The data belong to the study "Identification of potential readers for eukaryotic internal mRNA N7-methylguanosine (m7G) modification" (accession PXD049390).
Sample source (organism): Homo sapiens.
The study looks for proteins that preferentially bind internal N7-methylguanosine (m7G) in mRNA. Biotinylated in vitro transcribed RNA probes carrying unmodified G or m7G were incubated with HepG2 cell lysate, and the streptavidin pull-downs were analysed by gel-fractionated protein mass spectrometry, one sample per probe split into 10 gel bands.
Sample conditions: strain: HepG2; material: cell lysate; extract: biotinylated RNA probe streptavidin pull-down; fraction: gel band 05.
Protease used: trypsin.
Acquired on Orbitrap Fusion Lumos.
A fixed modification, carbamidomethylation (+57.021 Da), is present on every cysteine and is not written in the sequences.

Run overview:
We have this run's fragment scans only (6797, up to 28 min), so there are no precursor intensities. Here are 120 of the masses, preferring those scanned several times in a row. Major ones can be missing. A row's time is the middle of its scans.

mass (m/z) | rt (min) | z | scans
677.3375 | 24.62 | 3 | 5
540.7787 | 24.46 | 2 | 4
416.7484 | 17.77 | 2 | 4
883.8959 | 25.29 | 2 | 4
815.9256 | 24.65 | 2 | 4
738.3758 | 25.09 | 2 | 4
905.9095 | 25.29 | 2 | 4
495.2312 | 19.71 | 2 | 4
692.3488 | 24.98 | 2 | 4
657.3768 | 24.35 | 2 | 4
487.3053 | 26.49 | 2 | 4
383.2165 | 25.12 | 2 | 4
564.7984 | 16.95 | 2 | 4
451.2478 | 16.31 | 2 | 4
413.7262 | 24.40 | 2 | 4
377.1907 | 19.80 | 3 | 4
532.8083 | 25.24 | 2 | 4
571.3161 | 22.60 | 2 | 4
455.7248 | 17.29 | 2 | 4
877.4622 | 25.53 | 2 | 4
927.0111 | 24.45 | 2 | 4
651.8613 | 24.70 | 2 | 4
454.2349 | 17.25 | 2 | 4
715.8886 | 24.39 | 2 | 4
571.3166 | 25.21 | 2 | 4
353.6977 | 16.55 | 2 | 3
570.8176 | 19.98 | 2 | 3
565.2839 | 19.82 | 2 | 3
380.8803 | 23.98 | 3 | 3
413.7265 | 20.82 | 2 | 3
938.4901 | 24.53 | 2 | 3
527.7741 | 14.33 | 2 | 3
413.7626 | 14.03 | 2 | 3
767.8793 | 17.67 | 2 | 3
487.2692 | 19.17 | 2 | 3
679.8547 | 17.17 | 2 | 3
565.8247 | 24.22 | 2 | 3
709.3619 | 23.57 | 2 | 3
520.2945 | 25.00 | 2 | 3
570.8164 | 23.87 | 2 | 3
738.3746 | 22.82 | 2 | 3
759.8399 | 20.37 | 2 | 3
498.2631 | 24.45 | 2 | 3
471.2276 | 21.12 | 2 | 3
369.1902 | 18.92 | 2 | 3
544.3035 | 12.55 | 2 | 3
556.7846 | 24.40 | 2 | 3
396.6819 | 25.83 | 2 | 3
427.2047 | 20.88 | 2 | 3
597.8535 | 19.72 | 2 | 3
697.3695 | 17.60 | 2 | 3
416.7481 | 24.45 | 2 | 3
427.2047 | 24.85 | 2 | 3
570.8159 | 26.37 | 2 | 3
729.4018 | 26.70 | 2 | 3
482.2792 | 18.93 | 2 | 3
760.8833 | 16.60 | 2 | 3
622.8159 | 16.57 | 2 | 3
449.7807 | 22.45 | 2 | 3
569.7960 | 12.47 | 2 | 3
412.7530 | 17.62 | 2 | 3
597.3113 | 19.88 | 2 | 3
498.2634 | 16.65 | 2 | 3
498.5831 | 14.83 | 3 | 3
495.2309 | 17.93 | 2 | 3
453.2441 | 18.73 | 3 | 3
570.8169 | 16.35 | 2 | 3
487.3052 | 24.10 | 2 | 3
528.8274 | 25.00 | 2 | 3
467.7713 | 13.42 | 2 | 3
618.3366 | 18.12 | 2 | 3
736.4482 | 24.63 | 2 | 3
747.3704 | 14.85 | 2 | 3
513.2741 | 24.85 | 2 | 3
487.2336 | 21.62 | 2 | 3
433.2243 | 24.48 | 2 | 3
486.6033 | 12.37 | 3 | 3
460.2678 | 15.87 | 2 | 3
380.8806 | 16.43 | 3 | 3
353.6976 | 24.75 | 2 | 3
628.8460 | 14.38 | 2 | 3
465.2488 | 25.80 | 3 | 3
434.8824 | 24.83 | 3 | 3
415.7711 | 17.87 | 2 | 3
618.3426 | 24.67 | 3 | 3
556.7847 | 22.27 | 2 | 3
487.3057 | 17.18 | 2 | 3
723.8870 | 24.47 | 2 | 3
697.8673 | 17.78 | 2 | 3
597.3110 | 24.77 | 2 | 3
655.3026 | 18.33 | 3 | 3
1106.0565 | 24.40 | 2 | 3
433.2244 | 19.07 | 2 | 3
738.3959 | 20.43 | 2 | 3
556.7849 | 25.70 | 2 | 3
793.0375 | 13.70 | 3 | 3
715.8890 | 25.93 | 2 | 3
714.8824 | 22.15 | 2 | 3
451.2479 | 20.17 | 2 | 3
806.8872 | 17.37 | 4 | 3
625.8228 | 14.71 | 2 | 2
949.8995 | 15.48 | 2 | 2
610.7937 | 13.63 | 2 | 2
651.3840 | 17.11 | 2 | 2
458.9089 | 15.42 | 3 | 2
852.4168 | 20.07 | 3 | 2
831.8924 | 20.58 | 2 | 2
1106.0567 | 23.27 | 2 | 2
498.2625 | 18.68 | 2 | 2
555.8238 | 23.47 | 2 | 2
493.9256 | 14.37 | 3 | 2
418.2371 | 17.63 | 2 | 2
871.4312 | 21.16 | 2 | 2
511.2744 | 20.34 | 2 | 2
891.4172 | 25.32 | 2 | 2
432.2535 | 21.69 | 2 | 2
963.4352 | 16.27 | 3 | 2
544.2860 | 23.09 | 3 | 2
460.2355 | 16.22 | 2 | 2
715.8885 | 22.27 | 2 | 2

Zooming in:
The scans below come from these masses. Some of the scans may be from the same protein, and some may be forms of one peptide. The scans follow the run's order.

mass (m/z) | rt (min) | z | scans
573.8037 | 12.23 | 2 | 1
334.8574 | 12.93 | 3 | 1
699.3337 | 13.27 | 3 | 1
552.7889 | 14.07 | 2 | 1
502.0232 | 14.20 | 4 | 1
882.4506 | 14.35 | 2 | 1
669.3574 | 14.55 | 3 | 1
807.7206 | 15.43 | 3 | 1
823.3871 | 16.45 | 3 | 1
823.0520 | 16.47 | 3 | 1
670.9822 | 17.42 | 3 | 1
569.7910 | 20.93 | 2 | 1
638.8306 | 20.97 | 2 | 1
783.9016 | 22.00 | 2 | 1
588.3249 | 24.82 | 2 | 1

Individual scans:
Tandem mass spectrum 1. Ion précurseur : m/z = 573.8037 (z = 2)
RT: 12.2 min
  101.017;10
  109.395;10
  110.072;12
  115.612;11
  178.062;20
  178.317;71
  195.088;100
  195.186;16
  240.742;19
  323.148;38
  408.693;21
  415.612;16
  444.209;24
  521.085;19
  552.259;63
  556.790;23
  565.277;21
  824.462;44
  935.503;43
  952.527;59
Assignments: imm(H) (110.072); b2 (195.088); y8-NH3 (935.503); y8 (952.527)
Ranked matches:
1. HGTYKTIGNR (confidence 0.60)
From: Zinc finger protein 770 (ZNF770, Q6IQ21), if the peptide is right

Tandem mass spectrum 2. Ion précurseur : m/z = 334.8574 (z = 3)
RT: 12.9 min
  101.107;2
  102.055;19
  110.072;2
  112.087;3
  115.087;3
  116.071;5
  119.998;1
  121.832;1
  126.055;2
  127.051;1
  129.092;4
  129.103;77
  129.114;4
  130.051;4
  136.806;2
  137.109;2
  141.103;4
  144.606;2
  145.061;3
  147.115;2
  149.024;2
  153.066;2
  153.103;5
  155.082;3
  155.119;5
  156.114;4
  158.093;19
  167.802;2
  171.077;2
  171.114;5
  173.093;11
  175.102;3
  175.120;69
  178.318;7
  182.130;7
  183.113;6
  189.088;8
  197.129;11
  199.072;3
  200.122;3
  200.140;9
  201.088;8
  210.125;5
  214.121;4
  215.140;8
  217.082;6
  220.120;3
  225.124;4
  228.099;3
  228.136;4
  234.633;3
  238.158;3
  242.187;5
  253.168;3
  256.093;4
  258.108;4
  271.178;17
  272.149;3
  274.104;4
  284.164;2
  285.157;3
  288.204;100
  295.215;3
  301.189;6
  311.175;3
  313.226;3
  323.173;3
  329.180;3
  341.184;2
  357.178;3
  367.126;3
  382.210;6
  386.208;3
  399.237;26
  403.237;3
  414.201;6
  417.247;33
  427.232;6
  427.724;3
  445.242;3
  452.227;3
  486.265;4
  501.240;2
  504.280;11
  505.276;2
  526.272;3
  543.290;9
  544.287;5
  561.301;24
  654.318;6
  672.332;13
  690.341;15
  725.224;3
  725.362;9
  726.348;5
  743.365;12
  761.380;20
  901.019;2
Assignments: imm(K) (101.107); imm(E) (102.055); imm(R-NH3) (112.087); int GS-H2O (127.051); imm(R) (129.114); y2++ (144.606); int GS (145.061); y1-NH3 (158.093); int AE-CO (173.093); y1 (175.120); int SE-CO (189.088); int SE-H2O (199.072); y3-H2O++ (200.122); int KA (200.140); int AE (201.088); int SE (217.082); b2 (242.187); int EGS-H2O (256.093); int AEG (258.108); y2-NH3 (271.178); y5-H2O++ (272.149); int EGS (274.104); y2 (288.204); b3-H2O (295.215); b3 (313.226); prec-NH3+++ (329.180); int KAEG (386.208); y3-H2O (399.237); y3 (417.247); y8++ (445.242); y4-H2O (486.265); y4 (504.280); y5-H2O (543.290); y5 (561.301); y6-H2O (672.332); y6 (690.341); y7-H2O (743.365); y7 (761.380)
Ranked matches:
1. LKAEGSEIR (confidence 0.99)
From: Protein disulfide-isomerase (P4HB, P07237)

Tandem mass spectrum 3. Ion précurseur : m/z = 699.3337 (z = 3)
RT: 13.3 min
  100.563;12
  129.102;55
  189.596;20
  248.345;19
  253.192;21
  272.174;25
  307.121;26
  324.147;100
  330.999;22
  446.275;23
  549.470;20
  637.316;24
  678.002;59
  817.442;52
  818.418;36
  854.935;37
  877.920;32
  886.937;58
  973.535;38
Assignments: y1-H2O (129.102); b2 (324.147); y5 (446.275); prec-CH4SO+++ (678.002); y8 (817.442); y16-CH4SO++ (854.935); y16-H2O++ (877.920); y16++ (886.937); y10 (973.535)
Ranked matches:
1. WHHEEEKM[+15.9949]GVLEEGGKGK (confidence 0.60)
From: G patch domain-containing protein 4 (GPATCH4, Q5T3I0), if the peptide is right

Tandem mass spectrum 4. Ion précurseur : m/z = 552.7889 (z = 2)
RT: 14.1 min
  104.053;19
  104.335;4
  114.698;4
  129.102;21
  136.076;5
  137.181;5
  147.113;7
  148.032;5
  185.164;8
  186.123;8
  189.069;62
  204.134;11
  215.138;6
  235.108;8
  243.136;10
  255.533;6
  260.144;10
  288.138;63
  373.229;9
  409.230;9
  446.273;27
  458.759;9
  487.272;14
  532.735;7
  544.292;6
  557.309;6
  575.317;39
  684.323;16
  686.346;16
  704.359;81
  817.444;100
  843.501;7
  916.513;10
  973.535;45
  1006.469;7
Assignments: imm(M) (104.053); y1-H2O (129.102); y1 (147.113); y2-H2O (186.123); b2 (189.069); y2 (204.134); int LE-CO (215.138); int LE (243.136); a3 (260.144); b3 (288.138); y5 (446.273); y9++ (458.759); y10++ (487.272); y6-H2O (557.309); y6 (575.317); y7-H2O (686.346); y7 (704.359); y8 (817.444); y9 (916.513); y10 (973.535)
Ranked matches:
1. MGVLEEGGKGK (confidence 0.99)
From: G patch domain-containing protein 4 (GPATCH4, Q5T3I0)

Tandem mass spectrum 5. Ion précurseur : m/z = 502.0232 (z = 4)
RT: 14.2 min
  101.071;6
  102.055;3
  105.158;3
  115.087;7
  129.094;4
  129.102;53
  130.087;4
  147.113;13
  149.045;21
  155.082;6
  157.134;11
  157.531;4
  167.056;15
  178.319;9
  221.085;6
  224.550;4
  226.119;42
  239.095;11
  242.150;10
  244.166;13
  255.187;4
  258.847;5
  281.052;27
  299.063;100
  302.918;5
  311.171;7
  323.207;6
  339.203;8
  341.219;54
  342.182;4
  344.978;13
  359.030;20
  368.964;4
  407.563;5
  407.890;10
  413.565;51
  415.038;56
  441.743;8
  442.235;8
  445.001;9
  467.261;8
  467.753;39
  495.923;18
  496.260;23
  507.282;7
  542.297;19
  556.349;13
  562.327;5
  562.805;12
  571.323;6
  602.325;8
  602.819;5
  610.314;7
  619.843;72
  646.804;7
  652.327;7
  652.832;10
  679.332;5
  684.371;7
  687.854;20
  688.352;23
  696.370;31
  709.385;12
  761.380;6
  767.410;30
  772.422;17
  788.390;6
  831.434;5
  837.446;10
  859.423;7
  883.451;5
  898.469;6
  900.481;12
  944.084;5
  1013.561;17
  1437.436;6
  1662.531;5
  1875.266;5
Assignments: imm(Q) (101.071); imm(E) (102.055); y1-H2O (129.102); y1-NH3 (130.087); y1 (147.113); int PGA (226.119); y2 (244.166); b6-H2O++ (311.171); y3-H2O (323.207); int PQL (339.203); y3 (341.219); y11+++ (413.565); y8-H2O++ (441.743); y8-NH3++ (442.235); int PQLQ (467.261); y9++ (507.282); b5 (542.297); y5 (556.349); y10-NH3++ (562.805); y10++ (571.323); y11++ (619.843); b7 (696.370); b8 (767.410); y7 (772.422); y8-NH3 (883.451); y8 (900.481); y9 (1013.561)
Ranked matches:
1. LKGQDPGAPQLQSESKPPK (confidence 0.99)
From: G patch domain-containing protein 4 (GPATCH4, Q5T3I0)

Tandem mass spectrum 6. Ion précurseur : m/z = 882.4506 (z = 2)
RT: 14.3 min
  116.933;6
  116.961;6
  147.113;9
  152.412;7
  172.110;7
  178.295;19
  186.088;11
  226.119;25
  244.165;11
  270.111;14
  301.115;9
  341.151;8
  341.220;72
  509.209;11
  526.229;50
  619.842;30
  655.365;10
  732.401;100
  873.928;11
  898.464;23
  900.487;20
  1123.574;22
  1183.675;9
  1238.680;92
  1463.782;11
Against scan 5, this peptide measures about 241.18 Da lighter. The peaks in common include scan 5's y1, y2, y3, y8 and y11++. Moved by the same mass: scan 5's b5 to 301.115 (b3 here), b8 to 526.229 (b6 here).
Assignments: y1 (147.113); b2 (186.088); int PQ (226.119); y2 (244.165); int DPG (270.111); b3 (301.115); y3 (341.220); b6-NH3 (509.209); b6 (526.229); y11++ (619.842); y12++ (655.365); y14++ (732.401); y8 (900.487); y11 (1238.680); y14 (1463.782)
Ranked matches:
1. GQDPGAPQLQSESKPPK (confidence 0.99)
From: G patch domain-containing protein 4 (GPATCH4, Q5T3I0)

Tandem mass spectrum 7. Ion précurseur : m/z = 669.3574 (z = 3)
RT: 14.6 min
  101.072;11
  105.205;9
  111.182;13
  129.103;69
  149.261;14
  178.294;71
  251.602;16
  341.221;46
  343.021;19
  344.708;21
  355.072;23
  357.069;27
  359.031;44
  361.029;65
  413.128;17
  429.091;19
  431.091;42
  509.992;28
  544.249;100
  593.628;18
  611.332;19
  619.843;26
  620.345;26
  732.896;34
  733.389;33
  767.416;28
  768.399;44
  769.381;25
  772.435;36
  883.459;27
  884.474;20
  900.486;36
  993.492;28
Against scan 5, the neutral mass is about 0.99 Da heavier. The peaks in common include scan 5's b8, y3, y7 and y8. Shifted by that mass, divided by the ion's charge: that scan's y11++ to 620.345.
Assignments: imm(Q) (101.072); y1-H2O (129.103); y3 (341.221); y11-H2O++ (611.332); y11++ (620.345); y14++ (732.896); b8 (767.416); b15++ (769.381); y7 (772.435); y8-NH3 (883.459); y8 (900.486); b10 (993.492)
Ranked matches:
1. LKGQDPGAPQ[+0.9840]LQSESKPPK (confidence 0.50)
2. LKGQ[+0.9840]DPGAPQLQSESKPPK (confidence 0.15)
Same sequence; the site is what is uncertain.
From: G patch domain-containing protein 4 (GPATCH4, Q5T3I0), if the peptide is right

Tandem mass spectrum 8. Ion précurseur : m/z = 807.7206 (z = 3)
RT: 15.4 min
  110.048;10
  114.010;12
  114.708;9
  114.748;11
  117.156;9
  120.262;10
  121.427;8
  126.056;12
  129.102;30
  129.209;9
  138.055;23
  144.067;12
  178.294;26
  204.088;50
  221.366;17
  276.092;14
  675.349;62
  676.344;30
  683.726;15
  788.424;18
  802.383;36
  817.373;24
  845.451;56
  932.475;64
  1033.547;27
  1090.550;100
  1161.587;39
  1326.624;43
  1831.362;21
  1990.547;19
Assignments: y6 (675.349); y7 (788.424); b8 (817.373); y8 (845.451); y9 (932.475); y10 (1033.547); y11 (1090.550); y12 (1161.587)
Ranked matches:
1. EGTTKGNEKEDAAGTSGLGELNSR (confidence 0.90)
From: G patch domain-containing protein 4 (GPATCH4, Q5T3I0)

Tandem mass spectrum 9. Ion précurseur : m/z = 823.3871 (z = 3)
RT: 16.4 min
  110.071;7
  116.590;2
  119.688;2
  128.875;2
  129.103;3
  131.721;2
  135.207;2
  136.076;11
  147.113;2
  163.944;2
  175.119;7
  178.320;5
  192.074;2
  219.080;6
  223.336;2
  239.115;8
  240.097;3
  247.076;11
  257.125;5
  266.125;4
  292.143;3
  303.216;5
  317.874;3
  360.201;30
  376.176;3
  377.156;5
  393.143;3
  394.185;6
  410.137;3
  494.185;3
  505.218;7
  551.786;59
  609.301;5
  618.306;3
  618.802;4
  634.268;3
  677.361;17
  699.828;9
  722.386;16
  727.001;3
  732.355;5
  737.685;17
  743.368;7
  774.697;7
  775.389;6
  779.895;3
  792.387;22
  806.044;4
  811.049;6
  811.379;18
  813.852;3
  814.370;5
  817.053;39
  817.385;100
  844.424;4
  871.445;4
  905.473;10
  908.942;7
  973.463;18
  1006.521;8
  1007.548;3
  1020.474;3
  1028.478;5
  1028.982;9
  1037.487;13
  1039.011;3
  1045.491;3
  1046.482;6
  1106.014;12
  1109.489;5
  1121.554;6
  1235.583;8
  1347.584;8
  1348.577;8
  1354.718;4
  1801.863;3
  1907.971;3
Assignments: imm(H) (110.071); y1 (175.119); b2-H2O (239.115); b2-NH3 (240.097); b2 (257.125); int QH (266.125); y4 (360.201); b3-H2O (376.176); b3-NH3 (377.156); b3 (394.185); b4-NH3 (505.218); y10++ (551.786); y11++ (609.301); b5-NH3 (634.268); y13++ (722.386); y19+++ (737.685); y14++ (779.895); prec-H2O+++ (817.053); prec-NH3+++ (817.385); y15++ (844.424); y16++ (908.942); y17++ (973.463); y18-H2O++ (1028.478); y18-NH3++ (1028.982); y18++ (1037.487); b17-H2O++ (1045.491); y19++ (1106.014); b11-H2O (1347.584); b11-NH3 (1348.577)
Ranked matches:
1. QQHQEEEDILDVRDEKDGGAR selected as M+1 (confidence 0.99)
From: G patch domain-containing protein 4 (GPATCH4, Q5T3I0)

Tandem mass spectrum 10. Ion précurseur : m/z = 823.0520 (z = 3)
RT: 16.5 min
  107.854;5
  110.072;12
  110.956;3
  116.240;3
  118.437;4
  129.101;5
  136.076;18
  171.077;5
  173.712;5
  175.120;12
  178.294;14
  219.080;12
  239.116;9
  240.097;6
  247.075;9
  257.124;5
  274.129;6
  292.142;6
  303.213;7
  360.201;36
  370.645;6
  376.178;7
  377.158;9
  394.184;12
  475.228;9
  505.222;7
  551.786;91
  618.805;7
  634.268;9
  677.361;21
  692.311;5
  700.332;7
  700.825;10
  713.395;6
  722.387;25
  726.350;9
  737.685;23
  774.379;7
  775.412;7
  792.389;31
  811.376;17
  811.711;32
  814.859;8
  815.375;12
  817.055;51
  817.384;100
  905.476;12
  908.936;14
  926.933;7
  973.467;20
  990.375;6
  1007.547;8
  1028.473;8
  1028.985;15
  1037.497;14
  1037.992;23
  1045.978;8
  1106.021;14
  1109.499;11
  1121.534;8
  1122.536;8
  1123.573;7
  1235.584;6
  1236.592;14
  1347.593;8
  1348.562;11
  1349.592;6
Assignments: imm(H) (110.072); y1 (175.120); b2-H2O (239.116); b2-NH3 (240.097); b2 (257.124); y4 (360.201); b3-H2O (376.178); b3-NH3 (377.158); b3 (394.184); y5 (475.228); b4-NH3 (505.222); y10++ (551.786); b5-NH3 (634.268); y13++ (722.387); y19+++ (737.685); prec-H2O+++ (817.055); prec-NH3+++ (817.384); y16++ (908.936); y17++ (973.467); y18-H2O++ (1028.473); y18-NH3++ (1028.985); y18++ (1037.497); y18++ isotope (1037.992); b17-NH3++ (1045.978); y19++ (1106.021); b11-H2O (1347.593); b11-NH3 (1348.562)
Ranked matches:
1. QQHQEEEDILDVRDEKDGGAR (confidence 0.90)
From: G patch domain-containing protein 4 (GPATCH4, Q5T3I0)

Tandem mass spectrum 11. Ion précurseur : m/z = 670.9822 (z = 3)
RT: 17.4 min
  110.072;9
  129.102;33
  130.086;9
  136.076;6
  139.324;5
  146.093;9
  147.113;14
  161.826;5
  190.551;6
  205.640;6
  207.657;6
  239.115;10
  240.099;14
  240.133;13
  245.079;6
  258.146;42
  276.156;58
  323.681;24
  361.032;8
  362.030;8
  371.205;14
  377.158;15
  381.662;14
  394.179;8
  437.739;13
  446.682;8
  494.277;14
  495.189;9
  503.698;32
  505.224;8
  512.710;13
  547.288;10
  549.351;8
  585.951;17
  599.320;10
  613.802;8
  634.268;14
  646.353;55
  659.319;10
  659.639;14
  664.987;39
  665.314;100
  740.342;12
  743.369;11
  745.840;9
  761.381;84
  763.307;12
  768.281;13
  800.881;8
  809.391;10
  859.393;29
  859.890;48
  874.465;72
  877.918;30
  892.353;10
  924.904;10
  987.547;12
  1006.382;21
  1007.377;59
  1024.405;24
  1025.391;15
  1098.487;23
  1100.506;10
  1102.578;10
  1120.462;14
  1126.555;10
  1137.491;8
Relative to scan 10, the neutral mass is about 456.21 Da lighter. The peaks in common include that scan's b3. Shifted by that mass, divided by the ion's charge: that scan's y10++ to 323.681 (y5++ here), y13++ to 494.277 (y8++ here), y18++ to 809.391 (y13++ here), y19++ to 877.918 (y14++ here).
Assignments: imm(H) (110.072); y1-H2O (129.102); y1-NH3 (130.086); y1 (147.113); b2-H2O (239.115); b2-NH3 (240.099); int ED (245.079); y2-H2O (258.146); y2 (276.156); y5++ (323.681); int DVR (371.205); b3-NH3 (377.158); b6-H2O++ (381.662); b3 (394.179); y7++ (437.739); b7-NH3++ (446.682); y8++ (494.277); b8-H2O++ (503.698); b4-NH3 (505.224); b8++ (512.710); y4 (547.288); b5-NH3 (634.268); y5 (646.353); prec-H2O+++ (664.987); prec-NH3+++ (665.314); y6-H2O (743.369); y6 (761.381); b6-NH3 (763.307); y13-NH3++ (800.881); y13++ (809.391); b14-H2O++ (859.393); b14-NH3++ (859.890); y7 (874.465); y14++ (877.918); b7-NH3 (892.353); y8 (987.547); b8-H2O (1006.382); b8-NH3 (1007.377); b8 (1024.405); y9 (1102.578); b9-NH3 (1120.462); b9 (1137.491)
Ranked matches:
1. QQHQEEEDILDVRDEK (confidence 0.99)
From: G patch domain-containing protein 4 (GPATCH4, Q5T3I0)

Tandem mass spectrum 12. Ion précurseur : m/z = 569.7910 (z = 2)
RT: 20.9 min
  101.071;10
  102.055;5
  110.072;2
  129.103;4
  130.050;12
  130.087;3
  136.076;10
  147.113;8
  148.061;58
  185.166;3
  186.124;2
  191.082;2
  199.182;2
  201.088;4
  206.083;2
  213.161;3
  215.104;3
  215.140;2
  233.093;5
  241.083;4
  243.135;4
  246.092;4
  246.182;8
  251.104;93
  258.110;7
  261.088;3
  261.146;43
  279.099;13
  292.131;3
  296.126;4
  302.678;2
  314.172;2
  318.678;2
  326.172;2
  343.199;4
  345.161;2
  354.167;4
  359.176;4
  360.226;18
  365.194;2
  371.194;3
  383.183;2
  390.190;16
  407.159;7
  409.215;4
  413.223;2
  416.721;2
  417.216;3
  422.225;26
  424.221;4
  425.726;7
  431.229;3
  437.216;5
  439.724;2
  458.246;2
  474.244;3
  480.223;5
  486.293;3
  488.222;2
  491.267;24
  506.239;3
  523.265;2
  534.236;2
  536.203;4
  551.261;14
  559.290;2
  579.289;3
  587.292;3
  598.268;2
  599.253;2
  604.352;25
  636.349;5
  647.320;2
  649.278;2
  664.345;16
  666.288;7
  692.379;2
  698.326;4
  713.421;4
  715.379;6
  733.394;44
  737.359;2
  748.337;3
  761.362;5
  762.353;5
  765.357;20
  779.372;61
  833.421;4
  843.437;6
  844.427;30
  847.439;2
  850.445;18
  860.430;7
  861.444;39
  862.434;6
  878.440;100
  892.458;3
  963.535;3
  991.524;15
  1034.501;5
Assignments: no assignments
Ranked matches: unassigned
A peptide near this m/z would explain some peaks: DYQELMNVK, charge 2, m/z 570.27; its peaks: y1 (147.113); y2 (246.182); b2 (279.099); y3 (360.226); b3 (407.159); y4 (491.267); y5 (604.352); b5 (649.278); y6 (733.394); y7 (861.444)

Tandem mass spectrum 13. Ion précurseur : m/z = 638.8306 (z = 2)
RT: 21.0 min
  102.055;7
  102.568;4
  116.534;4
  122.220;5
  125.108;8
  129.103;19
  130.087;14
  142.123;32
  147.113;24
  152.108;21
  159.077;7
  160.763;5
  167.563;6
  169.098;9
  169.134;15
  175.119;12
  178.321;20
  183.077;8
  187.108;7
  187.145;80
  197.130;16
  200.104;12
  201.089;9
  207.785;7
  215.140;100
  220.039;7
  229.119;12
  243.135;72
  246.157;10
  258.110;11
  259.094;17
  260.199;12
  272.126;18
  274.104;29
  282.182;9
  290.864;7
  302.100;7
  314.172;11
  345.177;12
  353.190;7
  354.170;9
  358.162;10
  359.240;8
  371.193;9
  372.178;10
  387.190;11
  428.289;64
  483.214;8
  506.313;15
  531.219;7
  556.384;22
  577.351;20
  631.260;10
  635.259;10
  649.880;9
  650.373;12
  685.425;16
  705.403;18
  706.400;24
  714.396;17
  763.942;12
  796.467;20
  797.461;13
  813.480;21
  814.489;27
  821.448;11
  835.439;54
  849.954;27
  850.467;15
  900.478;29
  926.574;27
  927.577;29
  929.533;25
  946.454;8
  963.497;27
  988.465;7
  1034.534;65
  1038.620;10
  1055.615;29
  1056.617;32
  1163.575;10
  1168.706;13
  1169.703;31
Assignments: imm(E) (102.055); y1 (175.119); a2 (215.140); b2 (243.135); y2 (246.157); b3 (314.172); y3 (359.240); y4 (506.313); y5 (577.351); y6 (706.400); y7 (835.439); y8-NH3 (946.454); y8 (963.497); y9 (1034.534); y10 (1163.575)
Ranked matches:
1. LEAQEQ[+0.9840]AFLAR (confidence 0.98)
From: G patch domain-containing protein 4 (GPATCH4, Q5T3I0)

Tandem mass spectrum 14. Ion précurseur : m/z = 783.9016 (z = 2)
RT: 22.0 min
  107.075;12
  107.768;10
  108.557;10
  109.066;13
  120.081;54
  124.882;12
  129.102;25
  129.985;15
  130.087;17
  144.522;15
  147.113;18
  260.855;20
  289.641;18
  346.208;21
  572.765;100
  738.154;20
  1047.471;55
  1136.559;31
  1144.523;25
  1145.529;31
Assignments: no assignments
Ranked matches: no confident match

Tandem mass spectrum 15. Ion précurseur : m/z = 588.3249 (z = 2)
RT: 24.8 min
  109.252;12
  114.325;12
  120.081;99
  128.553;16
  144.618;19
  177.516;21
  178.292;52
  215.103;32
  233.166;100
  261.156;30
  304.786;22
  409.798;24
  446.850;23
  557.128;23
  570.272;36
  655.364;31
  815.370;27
Assignments: imm(F) (120.081); a2 (233.166); b2 (261.156); y5 (655.364)
Ranked matches:
1. LFIM[+15.9949]VMHIR (confidence 0.90)
From: Phosphatidylinositol 4-phosphate 3-kinase C2 domain-containing subunit beta (PIK3C2B, O00750)

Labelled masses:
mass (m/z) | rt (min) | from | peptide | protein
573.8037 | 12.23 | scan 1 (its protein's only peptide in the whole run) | HGTYKTIGNR (uncertain) | ZNF770, if the peptide is right (rests on one peptide)
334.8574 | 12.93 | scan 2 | LKAEGSEIR | P4HB
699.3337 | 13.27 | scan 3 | WHHEEEKM[+15.9949]GVLEEGGKGK (uncertain) | GPATCH4, if the peptide is right
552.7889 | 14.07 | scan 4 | MGVLEEGGKGK | GPATCH4
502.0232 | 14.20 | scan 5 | LKGQDPGAPQLQSESKPPK | GPATCH4
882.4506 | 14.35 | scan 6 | GQDPGAPQLQSESKPPK | GPATCH4
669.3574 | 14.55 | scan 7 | LKGQDPGAPQ[+0.9840]LQSESKPPK (uncertain) | GPATCH4, if the peptide is right
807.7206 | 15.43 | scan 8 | EGTTKGNEKEDAAGTSGLGELNSR | GPATCH4
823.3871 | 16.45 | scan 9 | QQHQEEEDILDVRDEKDGGAR selected as M+1 | GPATCH4
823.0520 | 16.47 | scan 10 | QQHQEEEDILDVRDEKDGGAR | GPATCH4
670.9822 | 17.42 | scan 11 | QQHQEEEDILDVRDEK | GPATCH4
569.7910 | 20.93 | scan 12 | unknown | -
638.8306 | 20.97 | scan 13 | LEAQEQ[+0.9840]AFLAR | GPATCH4
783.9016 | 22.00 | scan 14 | unknown | -
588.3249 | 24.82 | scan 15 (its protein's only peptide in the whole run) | LFIM[+15.9949]VMHIR | PIK3C2B (rests on one peptide)

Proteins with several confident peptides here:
- Scans 4, 5, 6, 8, 9, 10, 11 and 13: 7 peptides of G patch domain-containing protein 4 (GPATCH4, Q5T3I0). These scans cover residues 174-203, 257-280, 303-313 and 383-403 of its 446 residues. Scans 3 and 7 may belong here too.